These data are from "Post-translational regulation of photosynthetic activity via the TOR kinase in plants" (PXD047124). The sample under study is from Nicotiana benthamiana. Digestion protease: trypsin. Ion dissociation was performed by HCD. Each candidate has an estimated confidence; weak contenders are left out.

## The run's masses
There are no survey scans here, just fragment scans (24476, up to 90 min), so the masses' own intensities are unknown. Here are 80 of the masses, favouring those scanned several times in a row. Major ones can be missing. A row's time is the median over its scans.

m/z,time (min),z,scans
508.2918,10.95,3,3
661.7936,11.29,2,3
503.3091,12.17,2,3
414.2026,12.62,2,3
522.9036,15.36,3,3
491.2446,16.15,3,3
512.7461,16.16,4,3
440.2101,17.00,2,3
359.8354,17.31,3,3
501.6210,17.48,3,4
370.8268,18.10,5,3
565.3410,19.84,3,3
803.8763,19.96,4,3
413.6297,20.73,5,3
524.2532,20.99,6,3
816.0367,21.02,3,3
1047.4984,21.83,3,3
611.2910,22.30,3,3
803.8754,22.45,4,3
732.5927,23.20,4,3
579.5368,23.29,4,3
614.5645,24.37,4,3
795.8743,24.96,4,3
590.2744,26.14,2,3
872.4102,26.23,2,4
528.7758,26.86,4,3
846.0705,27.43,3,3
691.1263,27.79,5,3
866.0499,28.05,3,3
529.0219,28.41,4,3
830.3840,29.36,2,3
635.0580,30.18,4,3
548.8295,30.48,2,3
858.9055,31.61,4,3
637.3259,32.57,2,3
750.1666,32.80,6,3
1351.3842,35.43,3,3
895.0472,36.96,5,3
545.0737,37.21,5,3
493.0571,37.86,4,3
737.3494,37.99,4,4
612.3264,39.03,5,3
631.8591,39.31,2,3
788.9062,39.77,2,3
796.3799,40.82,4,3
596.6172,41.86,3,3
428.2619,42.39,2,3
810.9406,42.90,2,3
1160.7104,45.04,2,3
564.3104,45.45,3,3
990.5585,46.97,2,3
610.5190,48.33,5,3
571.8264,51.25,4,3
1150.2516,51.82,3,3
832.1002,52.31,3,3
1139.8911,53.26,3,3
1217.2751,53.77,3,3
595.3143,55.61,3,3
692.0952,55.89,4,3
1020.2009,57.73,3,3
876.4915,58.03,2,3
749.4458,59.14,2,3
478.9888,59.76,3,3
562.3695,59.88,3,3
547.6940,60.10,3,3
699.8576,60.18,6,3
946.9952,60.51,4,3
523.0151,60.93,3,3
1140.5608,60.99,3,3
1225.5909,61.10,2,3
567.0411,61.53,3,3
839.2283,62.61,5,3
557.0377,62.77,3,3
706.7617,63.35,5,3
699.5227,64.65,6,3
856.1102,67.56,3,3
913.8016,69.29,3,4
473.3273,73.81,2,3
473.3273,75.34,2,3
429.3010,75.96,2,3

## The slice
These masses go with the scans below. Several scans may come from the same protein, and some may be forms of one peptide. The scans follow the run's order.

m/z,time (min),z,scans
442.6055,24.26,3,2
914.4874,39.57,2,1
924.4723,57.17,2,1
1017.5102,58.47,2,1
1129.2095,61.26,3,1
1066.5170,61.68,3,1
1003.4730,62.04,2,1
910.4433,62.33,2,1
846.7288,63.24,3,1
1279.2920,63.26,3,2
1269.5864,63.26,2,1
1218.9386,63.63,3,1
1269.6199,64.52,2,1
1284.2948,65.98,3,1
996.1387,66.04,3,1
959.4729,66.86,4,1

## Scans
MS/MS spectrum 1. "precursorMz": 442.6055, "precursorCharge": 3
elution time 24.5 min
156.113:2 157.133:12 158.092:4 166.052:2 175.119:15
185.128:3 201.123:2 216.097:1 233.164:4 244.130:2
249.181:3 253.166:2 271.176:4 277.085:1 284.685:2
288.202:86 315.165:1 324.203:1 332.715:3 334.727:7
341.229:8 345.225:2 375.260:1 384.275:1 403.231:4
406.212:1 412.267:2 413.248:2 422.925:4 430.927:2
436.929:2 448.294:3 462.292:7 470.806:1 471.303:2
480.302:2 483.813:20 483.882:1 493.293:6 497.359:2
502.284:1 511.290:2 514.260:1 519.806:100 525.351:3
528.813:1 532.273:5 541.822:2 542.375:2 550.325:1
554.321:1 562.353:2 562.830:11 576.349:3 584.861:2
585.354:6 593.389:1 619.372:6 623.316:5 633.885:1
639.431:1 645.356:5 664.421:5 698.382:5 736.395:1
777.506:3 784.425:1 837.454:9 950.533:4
Ions assigned: y1 +R (175.119) | y2 +L (288.202) | y3 +D (403.231) | y4 +E (532.273) | y5 +L (645.356) | y8^2+ +ALR (493.293) | b2 +AL (185.128) | b3 +R (341.229) | b4 +A (412.267) | b5 +L (525.351) | b8^2+ +RLE (462.292) | b9^2+ +D (519.806) | b10^2+ +L (576.349) | y1-NH3 (158.092) | y2-NH3 (271.176) | y4-H2O (514.260) | y6-NH3 (784.425) | y9-NH3^2+ (562.830) | y10-NH3^2+ (619.372) | b3-NH3 (324.203) | b6-NH3 (664.421) | b6-NH3^2+ (332.715) | b7-NH3 (777.506) | b9-NH3^2+ (511.290) | a2 (157.133) | a5 (497.359) | precursor-NH3^3+ (436.929)
Rank 1: ALRALRLEDLR
Confidence in the match: 0.99

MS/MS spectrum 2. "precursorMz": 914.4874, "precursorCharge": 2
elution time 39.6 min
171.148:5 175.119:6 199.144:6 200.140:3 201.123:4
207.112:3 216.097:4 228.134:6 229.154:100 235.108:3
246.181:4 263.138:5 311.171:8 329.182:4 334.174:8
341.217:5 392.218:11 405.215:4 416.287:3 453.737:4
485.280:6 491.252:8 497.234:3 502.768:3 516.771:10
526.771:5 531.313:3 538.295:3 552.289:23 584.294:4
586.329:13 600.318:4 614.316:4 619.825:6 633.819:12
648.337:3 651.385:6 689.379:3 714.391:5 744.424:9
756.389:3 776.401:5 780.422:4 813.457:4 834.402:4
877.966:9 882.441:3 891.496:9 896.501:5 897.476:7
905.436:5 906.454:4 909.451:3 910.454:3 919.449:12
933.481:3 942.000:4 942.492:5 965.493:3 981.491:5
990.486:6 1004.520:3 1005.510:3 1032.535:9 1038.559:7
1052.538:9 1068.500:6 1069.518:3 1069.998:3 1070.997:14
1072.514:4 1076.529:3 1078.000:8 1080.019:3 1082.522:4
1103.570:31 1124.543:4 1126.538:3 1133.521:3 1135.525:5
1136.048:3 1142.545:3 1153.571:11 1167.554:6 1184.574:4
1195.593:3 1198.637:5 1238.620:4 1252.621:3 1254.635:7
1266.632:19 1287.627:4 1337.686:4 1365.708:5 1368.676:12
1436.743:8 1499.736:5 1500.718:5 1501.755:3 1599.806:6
Ions assigned: y2 +PL (229.154) | y3 +Y (392.218) | b2 +VV (199.144) | b7 (756.389) | b8 +Y (919.449) | b9 +I (1032.535) | b9^2+ (516.771) | b10 +A (1103.570) | b10^2+ (552.289) | b11 +Y (1266.632) | b11^2+ (633.819) | b12 +V (1365.708) | b13 +A (1436.743) | b14 +Y (1599.806) | a2 (171.148) | AYV internal (334.174) | QYI internal (405.215)
Rank 1: VVGEKDQYIAYVAYPL
Confidence in the match: 0.90

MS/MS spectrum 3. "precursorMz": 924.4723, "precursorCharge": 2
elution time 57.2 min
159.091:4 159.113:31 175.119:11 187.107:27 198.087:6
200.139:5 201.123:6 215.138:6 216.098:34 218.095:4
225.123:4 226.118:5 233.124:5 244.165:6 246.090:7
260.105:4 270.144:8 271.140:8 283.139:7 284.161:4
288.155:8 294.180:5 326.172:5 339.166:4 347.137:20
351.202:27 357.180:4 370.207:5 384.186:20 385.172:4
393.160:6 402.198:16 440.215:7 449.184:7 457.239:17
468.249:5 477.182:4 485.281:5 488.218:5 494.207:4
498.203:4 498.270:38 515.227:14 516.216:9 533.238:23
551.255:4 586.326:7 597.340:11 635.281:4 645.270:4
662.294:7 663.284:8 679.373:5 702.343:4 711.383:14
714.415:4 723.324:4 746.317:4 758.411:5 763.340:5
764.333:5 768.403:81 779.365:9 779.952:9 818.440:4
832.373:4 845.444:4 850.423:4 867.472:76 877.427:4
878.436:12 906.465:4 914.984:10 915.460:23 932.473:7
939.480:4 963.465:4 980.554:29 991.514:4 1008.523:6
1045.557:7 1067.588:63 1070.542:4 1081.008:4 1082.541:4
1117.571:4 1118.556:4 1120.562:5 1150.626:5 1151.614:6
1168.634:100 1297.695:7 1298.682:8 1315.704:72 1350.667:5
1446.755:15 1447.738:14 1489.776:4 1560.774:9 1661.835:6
Ions assigned: y2 +FK (294.180) | y3 +G (351.202) | y4 +F (498.270) | y5 +V (597.340) | y6 +N (711.383) | y7 +G (768.403) | y8 +V (867.472) | y9 +I (980.554) | y10 +S (1067.588) | y11 +T (1168.634) | y12 +F (1315.704) | y13 +M (1446.755) | y14 +N (1560.774) | y15 +T (1661.835) | b2 +SV (187.107) | b3 +T (288.155) | b4 +N (402.198) | b5 +M (533.238) | b13 (1350.667) | y11-H2O (1150.626) | y11-NH3 (1151.614) | y12-H2O (1297.695) | y12-NH3 (1298.682) | b3-H2O (270.144) | b4-H2O (384.186) | b4-NH3 (385.172) | b5-H2O (515.227) | b5-NH3 (516.216) | b6-H2O (662.294) | b6-NH3 (663.284) | b7-H2O (763.340) | b7-NH3 (764.333) | b9-H2O (963.465) | a2 (159.113) | precursor-H2O^2+ (915.460) | TN-H2O internal (198.087) | VT internal (201.123) | TN internal (216.098) | NM-CO internal (218.095) | NM internal (246.090) | VGN internal (271.140) | TNM internal (347.137) | VGNV internal (370.207) | NMF internal (393.160) | TNMF internal (494.207)
Rank 1: SVTNMFTSIVGNVFGFK
Confidence in the match: 0.99

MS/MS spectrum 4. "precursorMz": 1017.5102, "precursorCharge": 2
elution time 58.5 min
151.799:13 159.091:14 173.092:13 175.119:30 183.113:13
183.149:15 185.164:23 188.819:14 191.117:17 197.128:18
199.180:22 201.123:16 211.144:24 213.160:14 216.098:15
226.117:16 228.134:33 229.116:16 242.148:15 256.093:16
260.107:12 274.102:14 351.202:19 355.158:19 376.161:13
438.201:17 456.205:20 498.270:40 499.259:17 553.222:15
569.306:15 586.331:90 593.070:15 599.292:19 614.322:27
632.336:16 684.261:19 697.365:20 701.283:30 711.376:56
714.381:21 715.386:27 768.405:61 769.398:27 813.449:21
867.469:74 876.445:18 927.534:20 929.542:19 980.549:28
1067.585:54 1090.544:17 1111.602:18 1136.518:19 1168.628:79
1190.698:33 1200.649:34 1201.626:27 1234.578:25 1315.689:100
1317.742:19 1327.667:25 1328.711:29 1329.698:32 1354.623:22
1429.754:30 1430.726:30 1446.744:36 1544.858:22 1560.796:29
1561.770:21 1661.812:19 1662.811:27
Against scan 3, this peptide measures about 186.08 Da heavier. Shared peaks include scan 3's y8, y9, y10, y11, y12, y13, y14 and y15.
Ions assigned: y3 +GFK (351.202) | y4 +F (498.270) | y6 +NV (711.376) | y7 +G (768.405) | y8 +V (867.469) | y9 +I (980.549) | y10 +S (1067.585) | y11 +T (1168.628) | y12 +F (1315.689) | y13 +M (1446.744) | y14 +N (1560.796) | y15 +T (1661.812) | b3 +EGS (274.102) | b3-H2O (256.093) | b4-H2O (355.158) | b5-H2O (456.205) | b7-H2O (701.283) | y15 M+1 (1662.811)
Rank 1: EGSVTNMFTSIVGNVFGFK
Confidence in the match: 0.99

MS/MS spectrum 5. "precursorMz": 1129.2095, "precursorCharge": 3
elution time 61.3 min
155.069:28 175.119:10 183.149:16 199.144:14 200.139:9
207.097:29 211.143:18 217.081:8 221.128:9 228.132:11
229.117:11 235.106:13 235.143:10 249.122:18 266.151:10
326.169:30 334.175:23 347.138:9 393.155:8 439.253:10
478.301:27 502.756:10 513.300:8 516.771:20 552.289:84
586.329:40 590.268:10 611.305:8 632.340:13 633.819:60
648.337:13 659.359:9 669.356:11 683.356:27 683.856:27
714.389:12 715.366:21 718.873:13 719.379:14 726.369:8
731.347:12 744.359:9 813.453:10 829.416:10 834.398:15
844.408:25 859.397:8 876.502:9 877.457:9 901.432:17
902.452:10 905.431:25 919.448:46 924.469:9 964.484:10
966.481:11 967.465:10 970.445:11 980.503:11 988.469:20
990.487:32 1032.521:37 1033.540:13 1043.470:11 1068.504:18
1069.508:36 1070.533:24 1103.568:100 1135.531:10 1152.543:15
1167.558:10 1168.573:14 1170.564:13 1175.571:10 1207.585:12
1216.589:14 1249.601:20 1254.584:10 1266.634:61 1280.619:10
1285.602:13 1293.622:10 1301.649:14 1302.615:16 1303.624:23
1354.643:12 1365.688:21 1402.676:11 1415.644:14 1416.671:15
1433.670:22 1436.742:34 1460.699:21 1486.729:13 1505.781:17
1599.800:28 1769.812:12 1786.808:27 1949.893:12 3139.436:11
Relative to scan 2, this peptide measures about 1557.65 Da heavier. Recurring here: that scan's b9^2+, b10, b10^2+, b11, b11^2+, b12, b13 and b14. Moved by the same mass: that scan's y2 to 1786.808 (y16 here), y3 to 1949.893 (y17 here).
Ions assigned: y2 +TS (207.097) | y16 (1786.808) | y17 +Y (1949.893) | b2 +VV (199.144) | b5 +GEK (513.300) | b8 +DQY (919.448) | b9 +I (1032.521) | b9^2+ (516.771) | b10 +A (1103.568) | b10^2+ (552.289) | b11 +Y (1266.634) | b11^2+ (633.819) | b12 +V (1365.688) | b12^2+ (683.356) | b13 +A (1436.742) | b13^2+ (718.873) | b14 +Y (1599.800) | b6-NH3 (611.305) | b8-H2O (901.432) | b11-NH3 (1249.601) | b23-NH3^2+ (1285.602) | PLD internal (326.169) | AYV internal (334.175) | TNM internal (347.138) | NMF internal (393.155) | PLDL internal (439.253) | PLDLFE internal (715.366) | b12^2+ M+1 (683.856) | b13^2+ M+1 (719.379)
Rank 1: VVGEKDQYIAYVAYPLDLFEEGSVTNMFTS
Confidence in the match: 0.90

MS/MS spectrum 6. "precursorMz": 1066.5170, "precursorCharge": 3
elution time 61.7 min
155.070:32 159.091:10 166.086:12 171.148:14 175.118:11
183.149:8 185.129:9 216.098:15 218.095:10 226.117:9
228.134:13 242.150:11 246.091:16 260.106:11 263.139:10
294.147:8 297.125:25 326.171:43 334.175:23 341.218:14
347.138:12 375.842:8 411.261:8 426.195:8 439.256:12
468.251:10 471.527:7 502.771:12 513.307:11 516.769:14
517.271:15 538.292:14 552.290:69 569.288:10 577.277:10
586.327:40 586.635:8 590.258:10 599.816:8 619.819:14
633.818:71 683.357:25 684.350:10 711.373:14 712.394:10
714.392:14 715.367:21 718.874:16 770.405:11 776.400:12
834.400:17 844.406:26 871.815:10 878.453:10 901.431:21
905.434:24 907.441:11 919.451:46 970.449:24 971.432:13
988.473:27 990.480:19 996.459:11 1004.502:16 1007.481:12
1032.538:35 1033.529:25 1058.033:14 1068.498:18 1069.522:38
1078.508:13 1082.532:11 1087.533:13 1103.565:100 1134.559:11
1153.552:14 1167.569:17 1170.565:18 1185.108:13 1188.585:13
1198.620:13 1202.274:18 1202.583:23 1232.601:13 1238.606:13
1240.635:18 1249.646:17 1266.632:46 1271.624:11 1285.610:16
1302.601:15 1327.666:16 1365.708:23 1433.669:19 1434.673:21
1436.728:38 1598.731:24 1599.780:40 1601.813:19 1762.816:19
Relative to scan 5, this peptide measures about 188.08 Da lighter. Recurring here: that scan's b10^2+, b11, b11^2+, b12, b12^2+, b13, b13^2+ and b14. Moved by the same mass: that scan's y16 to 1598.731 (y14 here).
Ions assigned: y1 +F (166.086) | y2 +M (297.125) | y14 (1598.731) | b5 (513.307) | b8 +DQY (919.451) | b9 +I (1032.538) | b9^2+ (516.769) | b10 +A (1103.565) | b10^2+ (552.290) | b11 +Y (1266.632) | b11^2+ (633.818) | b12 +V (1365.708) | b12^2+ (683.357) | b13 +A (1436.728) | b13^2+ (718.874) | b14 +Y (1599.780) | b8-H2O (901.431) | b23-NH3^2+ (1285.610) | a2 (171.148) | PLD internal (326.171) | AYV internal (334.175) | TNM internal (347.138) | PLDL internal (439.256) | PLDLFE internal (715.367) | b9^2+ M+1 (517.271)
Rank 1: VVGEKDQYIAYVAYPLDLFEEGSVTNMF
Confidence in the match: 0.90

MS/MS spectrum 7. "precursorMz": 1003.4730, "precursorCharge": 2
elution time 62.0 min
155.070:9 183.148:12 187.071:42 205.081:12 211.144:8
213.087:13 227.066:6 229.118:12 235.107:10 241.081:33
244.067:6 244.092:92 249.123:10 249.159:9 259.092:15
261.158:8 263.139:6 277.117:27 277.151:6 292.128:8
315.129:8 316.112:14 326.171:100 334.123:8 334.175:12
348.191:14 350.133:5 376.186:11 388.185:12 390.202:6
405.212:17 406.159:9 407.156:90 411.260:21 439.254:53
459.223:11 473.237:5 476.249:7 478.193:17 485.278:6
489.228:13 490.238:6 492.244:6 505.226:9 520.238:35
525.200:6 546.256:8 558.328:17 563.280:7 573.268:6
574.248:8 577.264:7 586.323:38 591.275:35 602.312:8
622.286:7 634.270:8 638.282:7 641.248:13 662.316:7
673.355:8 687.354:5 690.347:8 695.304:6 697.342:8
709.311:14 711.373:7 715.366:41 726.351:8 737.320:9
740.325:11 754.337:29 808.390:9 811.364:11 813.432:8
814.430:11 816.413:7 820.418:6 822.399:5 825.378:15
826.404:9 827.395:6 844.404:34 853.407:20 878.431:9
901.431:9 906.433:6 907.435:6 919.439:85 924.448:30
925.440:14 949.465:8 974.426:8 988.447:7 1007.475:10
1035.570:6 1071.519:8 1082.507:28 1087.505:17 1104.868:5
Ions assigned: y2 +EG (205.081) | y3 +E (334.123) | y6 +DLF (709.311) | y8 +PL (919.439) | y9 +Y (1082.507) | b2 +DQ (244.092) | b3 +Y (407.156) | b4 +I (520.238) | b5 +A (591.275) | b6 +Y (754.337) | b7 +V (853.407) | b8 +A (924.448) | b9 +Y (1087.505) | y2-H2O (187.071) | y3-H2O (316.112) | y8-H2O (901.431) | b2-NH3 (227.066) | b5-H2O (573.268) | b5-NH3 (574.248) | b6-NH3 (737.320) | b8-H2O (906.433) | a4 (492.244) | a5 (563.280) | PLD internal (326.171) | AYV internal (334.175) | YIA internal (348.191) | DLF internal (376.186) | LFE internal (390.202) | QYI internal (405.212) | FEE internal (406.159) | PLDL internal (439.254) | QYIA internal (476.249) | DLFE internal (505.226) | PLDLF internal (586.323) | PLDLFE internal (715.366) | b8-H2O M+1 (907.435)
Rank 1: DQYIAYVAYPLDLFEEG
Confidence in the match: 0.99

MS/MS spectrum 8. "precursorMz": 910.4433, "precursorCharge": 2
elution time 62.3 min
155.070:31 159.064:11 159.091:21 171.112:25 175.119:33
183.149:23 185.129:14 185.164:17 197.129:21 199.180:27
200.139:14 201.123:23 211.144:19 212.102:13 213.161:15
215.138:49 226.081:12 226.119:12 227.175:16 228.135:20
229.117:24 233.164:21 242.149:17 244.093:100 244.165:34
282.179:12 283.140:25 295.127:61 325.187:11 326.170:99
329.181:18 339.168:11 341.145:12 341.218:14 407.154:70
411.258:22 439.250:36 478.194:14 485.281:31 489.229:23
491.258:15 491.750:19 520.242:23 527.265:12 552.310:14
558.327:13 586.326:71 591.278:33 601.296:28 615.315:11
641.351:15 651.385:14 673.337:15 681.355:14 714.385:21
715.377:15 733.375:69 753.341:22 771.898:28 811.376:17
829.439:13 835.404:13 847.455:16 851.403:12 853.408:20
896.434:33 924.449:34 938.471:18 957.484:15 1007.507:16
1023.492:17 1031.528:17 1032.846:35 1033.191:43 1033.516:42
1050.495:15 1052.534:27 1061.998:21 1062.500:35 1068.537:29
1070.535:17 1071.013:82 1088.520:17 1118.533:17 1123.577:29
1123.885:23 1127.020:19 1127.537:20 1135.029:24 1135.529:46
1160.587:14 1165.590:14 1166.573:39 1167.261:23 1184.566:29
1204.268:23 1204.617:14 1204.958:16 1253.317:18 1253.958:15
Relative to scan 7, this peptide measures about 186.06 Da lighter. Shared peaks include scan 7's b2, b3, b4, b5, b7 and b8. Moved by the same mass: scan 7's y8 to 733.375 (y6 here), y9 to 896.434 (y7 here).
Ions assigned: y2 +FE (295.127) | y6 (733.375) | y7 +Y (896.434) | b2 +DQ (244.093) | b3 +Y (407.154) | b4 +I (520.242) | b5 +A (591.278) | b7 +YV (853.408) | b8 +A (924.449) | b10 +YP (1184.566) | y6-H2O (715.377) | b2-H2O (226.081) | b7-H2O (835.404) | b10-H2O (1166.573) | PLD internal (326.170) | PLDLF internal (586.326)
Rank 1: DQYIAYVAYPLDLFE
Confidence in the match: 0.99

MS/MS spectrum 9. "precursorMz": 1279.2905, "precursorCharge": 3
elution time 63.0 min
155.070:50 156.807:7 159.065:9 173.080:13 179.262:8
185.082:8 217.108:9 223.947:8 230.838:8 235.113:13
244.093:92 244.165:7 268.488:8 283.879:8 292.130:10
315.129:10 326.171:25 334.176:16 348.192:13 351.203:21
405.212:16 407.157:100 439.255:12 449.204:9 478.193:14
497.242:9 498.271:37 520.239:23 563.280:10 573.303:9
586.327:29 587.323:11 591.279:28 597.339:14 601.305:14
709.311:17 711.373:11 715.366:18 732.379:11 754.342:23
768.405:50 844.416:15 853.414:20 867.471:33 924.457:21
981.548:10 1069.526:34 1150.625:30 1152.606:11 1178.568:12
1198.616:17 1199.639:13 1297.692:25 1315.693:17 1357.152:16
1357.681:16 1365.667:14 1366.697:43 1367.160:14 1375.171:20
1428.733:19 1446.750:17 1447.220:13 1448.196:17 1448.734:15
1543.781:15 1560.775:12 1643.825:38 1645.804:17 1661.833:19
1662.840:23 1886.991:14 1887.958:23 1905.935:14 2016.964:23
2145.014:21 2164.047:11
Ions assigned: y3 +GFK (351.203) | y4 +F (498.271) | y5 +V (597.339) | y6 +N (711.373) | y7 +G (768.405) | y8 +V (867.471) | y12 (1315.693) | y13 +M (1446.750) | y14 +N (1560.775) | y15 +T (1661.833) | b2 +DQ (244.093) | b3 +Y (407.157) | b4 +I (520.239) | b5 +A (591.279) | b6 +Y (754.342) | b7 +V (853.414) | b8 +A (924.457) | y3-NH3 (334.176) | y11-H2O (1150.625) | y12-H2O (1297.692) | y13-H2O (1428.733) | y13-NH3^2+ (715.366) | y14-NH3 (1543.781) | y15-H2O (1643.825) | y18-NH3 (1887.958) | y19-NH3 (2016.964) | y20-H2O (2145.014) | y25-H2O^2+ (1365.667) | y26-H2O^2+ (1447.220) | a5 (563.280) | QY internal (292.130) | PLD internal (326.171) | YIA internal (348.192) | QYI internal (405.212) | PLDL internal (439.255) | YVAY internal (497.242) | PLDLF internal (586.327) | y15 M+1 (1662.840)
Rank 1: DQYIAYVAYPLDLFEEGSVTNMFTSIVGNVFGFK with an M+1 precursor
Confidence in the match: 0.50
Other candidates: DQYIAYVAYPLDLFEEGSVTN[+0.9840]MFTSIVGNVFGFK (prob. 0.10); anything else (prob. 0.40)
Either deamidation, or the instrument picked a heavier isotope.

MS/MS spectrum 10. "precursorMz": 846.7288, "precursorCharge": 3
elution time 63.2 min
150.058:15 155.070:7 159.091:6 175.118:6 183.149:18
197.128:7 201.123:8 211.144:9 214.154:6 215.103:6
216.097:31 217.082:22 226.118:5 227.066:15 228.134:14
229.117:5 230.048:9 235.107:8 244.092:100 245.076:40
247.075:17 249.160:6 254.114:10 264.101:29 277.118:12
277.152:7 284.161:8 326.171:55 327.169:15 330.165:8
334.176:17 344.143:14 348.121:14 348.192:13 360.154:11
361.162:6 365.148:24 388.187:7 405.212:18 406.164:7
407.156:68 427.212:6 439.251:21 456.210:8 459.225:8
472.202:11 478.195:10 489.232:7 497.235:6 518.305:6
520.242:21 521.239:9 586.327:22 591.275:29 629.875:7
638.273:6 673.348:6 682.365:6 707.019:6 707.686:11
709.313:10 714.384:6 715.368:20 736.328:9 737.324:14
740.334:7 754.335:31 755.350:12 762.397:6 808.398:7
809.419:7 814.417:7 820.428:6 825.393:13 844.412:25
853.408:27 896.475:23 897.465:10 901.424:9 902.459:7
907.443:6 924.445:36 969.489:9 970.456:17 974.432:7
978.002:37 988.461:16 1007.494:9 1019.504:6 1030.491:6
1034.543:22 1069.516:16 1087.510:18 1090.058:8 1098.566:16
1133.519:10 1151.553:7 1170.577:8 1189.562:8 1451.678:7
Against scan 7, the neutral mass is about 532.23 Da heavier. Recurring here: scan 7's b2, b3, b4, b5, b6, b7, b8 and b9. Shifted by that mass: scan 7's y8 to 1451.678 (y13 here).
Ions assigned: y1 +M (150.058) | y2 +N (264.101) | y3 +T (365.148) | y13 (1451.678) | b2 +DQ (244.092) | b3 +Y (407.156) | b4 +I (520.242) | b5 +A (591.275) | b6 +Y (754.335) | b7 +V (853.408) | b8 +A (924.445) | b9 +Y (1087.510) | y2-NH3 (247.075) | y3-NH3 (348.121) | b2-NH3 (227.066) | b6-H2O (736.328) | a2 (216.097) | PLD internal (326.171) | AYV internal (334.176) | YIA internal (348.192) | QYI internal (405.212) | FEE internal (406.164) | PLDL internal (439.251) | YPLD internal (489.232) | YVAY internal (497.235) | PLDLF internal (586.327) | PLDLFE internal (715.368)
Rank 1: DQYIAYVAYPLDLFEEGSVTNM
Confidence in the match: 0.99

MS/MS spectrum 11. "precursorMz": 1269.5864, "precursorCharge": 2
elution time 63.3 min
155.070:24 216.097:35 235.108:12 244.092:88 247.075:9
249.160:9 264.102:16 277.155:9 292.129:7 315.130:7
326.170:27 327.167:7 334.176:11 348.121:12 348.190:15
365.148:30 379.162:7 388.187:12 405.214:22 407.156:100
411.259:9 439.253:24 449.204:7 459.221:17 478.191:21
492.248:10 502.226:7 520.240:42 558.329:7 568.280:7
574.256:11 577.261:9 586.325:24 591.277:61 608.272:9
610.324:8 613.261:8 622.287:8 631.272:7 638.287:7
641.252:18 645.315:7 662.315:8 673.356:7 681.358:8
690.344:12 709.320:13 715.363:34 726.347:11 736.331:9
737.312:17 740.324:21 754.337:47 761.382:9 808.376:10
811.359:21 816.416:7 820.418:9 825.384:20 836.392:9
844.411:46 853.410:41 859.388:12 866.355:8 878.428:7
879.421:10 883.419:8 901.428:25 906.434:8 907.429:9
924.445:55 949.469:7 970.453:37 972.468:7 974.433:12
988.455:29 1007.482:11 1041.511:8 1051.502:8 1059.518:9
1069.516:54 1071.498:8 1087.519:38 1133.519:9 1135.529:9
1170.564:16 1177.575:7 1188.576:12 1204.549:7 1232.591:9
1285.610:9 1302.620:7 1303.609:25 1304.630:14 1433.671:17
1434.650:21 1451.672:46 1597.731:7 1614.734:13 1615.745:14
The same neutral mass as scan 10, at another charge and at about the same time. The peaks in common include scan 10's b4, b5, b6, b7, b8, y2, y3 and y13.
Ions assigned: y2 +NM (264.102) | y3 +T (365.148) | y6 +GSV (608.272) | y7 +E (737.312) | y8 +E (866.355) | y13 (1451.672) | y14 +Y (1614.734) | b2 +DQ (244.092) | b3 +Y (407.156) | b4 +I (520.240) | b5 +A (591.277) | b6 +Y (754.337) | b7 +V (853.410) | b8 +A (924.445) | y2-NH3 (247.075) | y3-NH3 (348.121) | y13-H2O (1433.671) | y13-NH3 (1434.650) | b4-H2O (502.226) | b5-NH3 (574.256) | b6-H2O (736.331) | b8-H2O (906.434) | a2 (216.097) | a3 (379.162) | a4 (492.248) | a6 (726.347) | AY internal (235.108) | YI-CO internal (249.160) | YI internal (277.155) | QY internal (292.129) | PLD internal (326.170) | AYV internal (334.176) | YIA internal (348.190) | QYI internal (405.214) | PLDL internal (439.253) | PLDLF internal (586.325) | PLDLFE internal (715.363) | y14 M+1 (1615.745)
Rank 1: DQYIAYVAYPLDLFEEGSVTNM
Confidence in the match: 0.99

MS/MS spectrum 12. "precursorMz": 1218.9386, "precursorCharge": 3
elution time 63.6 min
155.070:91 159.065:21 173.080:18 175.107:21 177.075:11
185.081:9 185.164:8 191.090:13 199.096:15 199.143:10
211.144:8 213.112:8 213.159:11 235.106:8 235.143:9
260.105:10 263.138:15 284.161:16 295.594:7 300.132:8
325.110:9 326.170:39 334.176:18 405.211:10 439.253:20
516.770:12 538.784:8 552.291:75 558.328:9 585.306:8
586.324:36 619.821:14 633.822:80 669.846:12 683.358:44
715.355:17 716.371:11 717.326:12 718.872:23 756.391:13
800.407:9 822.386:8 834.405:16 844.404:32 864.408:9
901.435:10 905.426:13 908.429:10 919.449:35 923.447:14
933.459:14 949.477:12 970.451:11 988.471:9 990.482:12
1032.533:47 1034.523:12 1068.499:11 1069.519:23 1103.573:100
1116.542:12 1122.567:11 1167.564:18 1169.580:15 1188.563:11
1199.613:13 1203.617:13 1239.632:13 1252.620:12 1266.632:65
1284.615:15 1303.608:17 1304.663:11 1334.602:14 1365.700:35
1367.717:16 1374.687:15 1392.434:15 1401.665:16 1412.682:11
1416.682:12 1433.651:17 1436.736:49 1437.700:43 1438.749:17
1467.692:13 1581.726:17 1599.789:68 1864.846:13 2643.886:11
Relative to scan 5, this peptide measures about 269.19 Da heavier. The peaks in common include that scan's b10^2+, b11, b11^2+, b12, b12^2+, b13, b13^2+ and b14.
Ions assigned: y2 +VG (175.107) | b2 +VV (199.143) | b7 (756.391) | b8 +Y (919.449) | b9 +I (1032.533) | b9^2+ (516.770) | b10 +A (1103.573) | b10^2+ (552.291) | b11 +Y (1266.632) | b11^2+ (633.822) | b12 +V (1365.700) | b12^2+ (683.358) | b13 +A (1436.736) | b13^2+ (718.872) | b14 +Y (1599.789) | b14^2+ (800.407) | b8-H2O (901.435) | PLD internal (326.170) | AYV internal (334.176) | QYI internal (405.211) | PLDL internal (439.253) | PLDLF internal (586.324)
Rank 1: VVGEKDQYIAYVAYPLDLFEEGSVTNMFTSIVG
Confidence in the match: 0.90

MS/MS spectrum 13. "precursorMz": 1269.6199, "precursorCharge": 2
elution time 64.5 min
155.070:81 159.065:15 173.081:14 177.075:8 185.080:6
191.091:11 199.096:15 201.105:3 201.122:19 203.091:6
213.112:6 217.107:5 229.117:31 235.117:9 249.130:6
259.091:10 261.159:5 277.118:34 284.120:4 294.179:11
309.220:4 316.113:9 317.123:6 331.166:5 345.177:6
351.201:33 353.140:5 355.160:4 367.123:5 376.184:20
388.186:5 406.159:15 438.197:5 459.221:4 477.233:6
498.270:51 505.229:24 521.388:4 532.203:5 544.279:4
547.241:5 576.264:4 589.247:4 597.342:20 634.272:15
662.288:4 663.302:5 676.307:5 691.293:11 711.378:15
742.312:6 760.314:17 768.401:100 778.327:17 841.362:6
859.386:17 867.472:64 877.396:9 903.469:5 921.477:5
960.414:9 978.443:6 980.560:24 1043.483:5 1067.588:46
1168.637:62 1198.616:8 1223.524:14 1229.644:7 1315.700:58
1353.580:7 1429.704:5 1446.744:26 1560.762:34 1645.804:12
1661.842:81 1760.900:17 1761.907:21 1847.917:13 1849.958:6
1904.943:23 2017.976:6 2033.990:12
Compared with scan 4, this peptide measures about 504.22 Da heavier. Recurring here: scan 4's y8, y9, y10, y11, y12, y13, y14 and y15. Shifted by that mass: that scan's b3 to 778.327 (b7 here).
Ions assigned: y2 +FK (294.179) | y3 +G (351.201) | y4 +F (498.270) | y5 +V (597.342) | y6 +N (711.378) | y7 +G (768.401) | y8 +V (867.472) | y9 +I (980.560) | y10 +S (1067.588) | y11 +T (1168.637) | y12 +F (1315.700) | y13 +M (1446.744) | y14 +N (1560.762) | y15 +T (1661.842) | y16 +V (1760.900) | y17 +S (1847.917) | y18 +G (1904.943) | y19 +E (2033.990) | b2 +DL (229.117) | b3 +F (376.184) | b4 +E (505.229) | b5 +E (634.272) | b6 +G (691.293) | b7 +S (778.327) | b8 +V (877.396) | b9 +T (978.443) | b11 +NM (1223.524) | y13-NH3 (1429.704) | b7-H2O (760.314) | b8-H2O (859.386) | b9-H2O (960.414) | b12-NH3 (1353.580) | a2 (201.122) | a4 (477.233) | a6 (663.302) | EE internal (259.091) | LF internal (261.159) | FE internal (277.118) | EEG internal (316.113) | GSVT internal (345.177) | FEE internal (406.159) | y16 M+1 (1761.907)
Rank 1: DLFEEGSVTNMFTSIVGNVFGFK
Confidence in the match: 0.99

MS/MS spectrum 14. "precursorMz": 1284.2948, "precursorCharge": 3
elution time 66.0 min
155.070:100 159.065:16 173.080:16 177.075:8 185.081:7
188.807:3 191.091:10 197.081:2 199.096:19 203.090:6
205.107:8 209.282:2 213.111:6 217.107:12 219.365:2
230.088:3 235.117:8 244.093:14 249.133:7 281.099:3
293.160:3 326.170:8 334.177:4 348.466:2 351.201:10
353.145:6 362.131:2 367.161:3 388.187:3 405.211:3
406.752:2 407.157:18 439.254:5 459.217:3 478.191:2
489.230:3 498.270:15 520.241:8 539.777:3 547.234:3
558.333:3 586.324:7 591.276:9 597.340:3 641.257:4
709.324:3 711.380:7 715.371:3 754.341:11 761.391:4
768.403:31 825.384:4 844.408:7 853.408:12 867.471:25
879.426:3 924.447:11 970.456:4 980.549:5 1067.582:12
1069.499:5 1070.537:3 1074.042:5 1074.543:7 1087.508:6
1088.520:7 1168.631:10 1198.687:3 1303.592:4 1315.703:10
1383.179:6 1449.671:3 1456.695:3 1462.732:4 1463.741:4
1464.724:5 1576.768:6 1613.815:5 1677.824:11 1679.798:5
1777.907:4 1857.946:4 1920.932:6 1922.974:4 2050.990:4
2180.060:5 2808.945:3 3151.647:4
Against scan 13, the neutral mass is about 1312.64 Da heavier. Recurring here: that scan's y5, y6, y7, y8, y9, y10, y11 and y12.
Ions assigned: y3 +GFK (351.201) | y4 +F (498.270) | y5 +V (597.340) | y6 +N (711.380) | y7 +G (768.403) | y8 +V (867.471) | y9 +I (980.549) | y10 +S (1067.582) | y11 +T (1168.631) | y12 +F (1315.703) | y13 +M[+15.9949] (1462.732) | y14 +N (1576.768) | y15 +T (1677.824) | y18 +GSV (1920.932) | b2 +DQ (244.093) | b3 +Y (407.157) | b4 +I (520.241) | b5 +A (591.276) | b6 +Y (754.341) | b7 +V (853.408) | b8 +A (924.447) | b9 +Y (1087.508) | y3-NH3 (334.177) | b9-H2O (1069.499) | PLD internal (326.170) | QYI internal (405.211) | PLDL internal (439.254) | YPLD internal (489.230) | PLDLF internal (586.324) | b9 M+1 (1088.520) | y13 M+1 (1463.741)
Rank 1: DQYIAYVAYPLDLFEEGSVTNM[+15.9949]FTSIVGNVFGFK
Confidence in the match: 0.99

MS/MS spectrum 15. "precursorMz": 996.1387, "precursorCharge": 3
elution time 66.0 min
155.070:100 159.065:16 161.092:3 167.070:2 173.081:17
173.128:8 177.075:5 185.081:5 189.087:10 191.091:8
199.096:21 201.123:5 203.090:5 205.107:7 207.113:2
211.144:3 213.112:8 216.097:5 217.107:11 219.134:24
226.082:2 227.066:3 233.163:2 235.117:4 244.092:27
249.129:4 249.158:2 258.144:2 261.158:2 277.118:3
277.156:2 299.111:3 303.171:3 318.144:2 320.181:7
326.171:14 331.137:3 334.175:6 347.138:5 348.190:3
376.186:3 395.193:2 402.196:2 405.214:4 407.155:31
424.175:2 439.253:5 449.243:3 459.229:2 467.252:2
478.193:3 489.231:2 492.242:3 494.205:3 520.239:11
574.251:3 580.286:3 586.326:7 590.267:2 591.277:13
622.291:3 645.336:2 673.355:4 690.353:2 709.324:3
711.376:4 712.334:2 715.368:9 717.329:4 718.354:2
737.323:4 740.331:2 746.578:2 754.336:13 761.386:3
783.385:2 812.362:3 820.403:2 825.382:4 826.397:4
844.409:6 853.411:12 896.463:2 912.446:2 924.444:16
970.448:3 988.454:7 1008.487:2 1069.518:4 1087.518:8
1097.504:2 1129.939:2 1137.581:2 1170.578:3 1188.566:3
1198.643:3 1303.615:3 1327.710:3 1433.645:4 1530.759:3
Against scan 10, the neutral mass is about 448.23 Da heavier. Shared peaks include that scan's b2, b3, b4, b5, b6, b7, b8 and b9. Moved by the same mass: that scan's y2 to 712.334 (y6 here).
Ions assigned: y2 +SI (219.134) | y3 +T (320.181) | y4 +F (467.252) | y6 +NM (712.334) | y8 +VT (912.446) | b2 +DQ (244.092) | b3 +Y (407.155) | b4 +I (520.239) | b5 +A (591.277) | b6 +Y (754.336) | b7 +V (853.411) | b8 +A (924.444) | b9 +Y (1087.518) | y2-H2O (201.123) | y4-H2O (449.243) | b2-H2O (226.082) | b2-NH3 (227.066) | b5-NH3 (574.251) | a2 (216.097) | a4 (492.242) | PLD internal (326.171) | AYV internal (334.175) | TNM internal (347.138) | YIA internal (348.190) | DLF internal (376.186) | SVTN internal (402.196) | QYI internal (405.214) | PLDL internal (439.253) | YPLD internal (489.231) | TNMF internal (494.205) | PLDLF internal (586.326) | PLDLFE internal (715.368)
Rank 1: DQYIAYVAYPLDLFEEGSVTNMFTSI
Confidence in the match: 0.99

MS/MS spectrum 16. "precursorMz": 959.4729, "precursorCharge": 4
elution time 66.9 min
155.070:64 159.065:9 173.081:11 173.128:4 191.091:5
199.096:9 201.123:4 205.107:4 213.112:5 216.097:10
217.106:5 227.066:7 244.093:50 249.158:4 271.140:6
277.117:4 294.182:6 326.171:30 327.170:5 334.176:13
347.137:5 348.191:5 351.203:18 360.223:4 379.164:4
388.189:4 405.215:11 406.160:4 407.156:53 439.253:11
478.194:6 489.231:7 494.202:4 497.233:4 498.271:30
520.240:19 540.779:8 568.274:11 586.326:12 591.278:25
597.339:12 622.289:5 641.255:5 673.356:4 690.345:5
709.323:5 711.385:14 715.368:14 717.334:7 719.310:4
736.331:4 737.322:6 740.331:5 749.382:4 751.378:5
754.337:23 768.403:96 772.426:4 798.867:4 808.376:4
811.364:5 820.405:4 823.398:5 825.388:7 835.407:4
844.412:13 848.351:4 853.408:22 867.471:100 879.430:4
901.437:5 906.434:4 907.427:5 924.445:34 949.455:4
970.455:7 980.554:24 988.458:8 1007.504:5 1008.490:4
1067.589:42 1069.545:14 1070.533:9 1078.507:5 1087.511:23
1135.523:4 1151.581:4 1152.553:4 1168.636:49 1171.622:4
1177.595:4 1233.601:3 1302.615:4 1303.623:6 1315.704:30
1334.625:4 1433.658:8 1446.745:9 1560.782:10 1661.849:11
Relative to scan 14, the neutral mass is about 16.00 Da lighter. The peaks in common include scan 14's y5, y6, y7, y8, y9, y10, y11 and y12. Shifted by that mass: that scan's y13 to 1446.745, y14 to 1560.782, y15 to 1661.849.
Ions assigned: y2 +FK (294.182) | y3 +G (351.203) | y4 +F (498.271) | y5 +V (597.339) | y6 +N (711.385) | y7 +G (768.403) | y8 +V (867.471) | y9 +I (980.554) | y10 +S (1067.589) | y11 +T (1168.636) | y12 +F (1315.704) | y13 +M (1446.745) | y14 +N (1560.782) | y15 +T (1661.849) | b2 +DQ (244.093) | b3 +Y (407.156) | b4 +I (520.240) | b5 +A (591.278) | b6 +Y (754.337) | b7 +V (853.408) | b8 +A (924.445) | b9 +Y (1087.511) | y3-NH3 (334.176) | y7-NH3 (751.378) | y13-NH3^2+ (715.368) | y19-H2O^2+ (1008.490) | b2-NH3 (227.066) | b6-H2O (736.331) | b8-H2O (906.434) | b8-NH3 (907.427) | a2 (216.097) | a3 (379.164) | VT-CO internal (173.128) | VT internal (201.123) | VGN internal (271.140) | FE internal (277.117) | PLD internal (326.171) | TNM internal (347.137) | YIA internal (348.191) | QYI internal (405.215) | FEE internal (406.160) | PLDL internal (439.253) | YPLD internal (489.231) | PLDLF internal (586.326)
Rank 1: DQYIAYVAYPLDLFEEGSVTNMFTSIVGNVFGFK
Confidence in the match: 0.99

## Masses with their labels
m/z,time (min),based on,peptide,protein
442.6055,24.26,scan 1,ALRALRLEDLR,rbcL
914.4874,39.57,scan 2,VVGEKDQYIAYVAYPL,rbcL
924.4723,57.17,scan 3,SVTNMFTSIVGNVFGFK,rbcL
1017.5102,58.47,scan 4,EGSVTNMFTSIVGNVFGFK,rbcL
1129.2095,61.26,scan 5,VVGEKDQYIAYVAYPLDLFEEGSVTNMFTS,rbcL
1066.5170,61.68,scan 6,VVGEKDQYIAYVAYPLDLFEEGSVTNMF,rbcL
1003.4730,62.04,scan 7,DQYIAYVAYPLDLFEEG,rbcL
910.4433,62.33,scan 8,DQYIAYVAYPLDLFE,rbcL
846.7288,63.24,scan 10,DQYIAYVAYPLDLFEEGSVTNM,rbcL
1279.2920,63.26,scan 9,DQYIAYVAYPLDLFEEGSVTNMFTSIVGNVFGFK with an M+1 precursor (uncertain),"rbcL, if the peptide is right"
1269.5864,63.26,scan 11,DQYIAYVAYPLDLFEEGSVTNM,rbcL
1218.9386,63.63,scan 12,VVGEKDQYIAYVAYPLDLFEEGSVTNMFTSIVG,rbcL
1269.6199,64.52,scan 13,DLFEEGSVTNMFTSIVGNVFGFK,rbcL
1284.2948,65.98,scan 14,DQYIAYVAYPLDLFEEGSVTNM[+15.9949]FTSIVGNVFGFK,rbcL
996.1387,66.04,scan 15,DQYIAYVAYPLDLFEEGSVTNMFTSI,rbcL
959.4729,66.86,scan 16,DQYIAYVAYPLDLFEEGSVTNMFTSIVGNVFGFK,rbcL

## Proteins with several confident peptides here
- Scans 1, 2, 3, 4, 5, 6, 7, 8, 10, 11, 12, 13, 14, 15 and 16: 13 peptides of Ribulose bisphosphate carboxylase large chain (rbcL, Q3C1J4, Nicotiana sylvestris). These scans cover residues 90-139 of its 477 residues. Scan 9 may belong here too.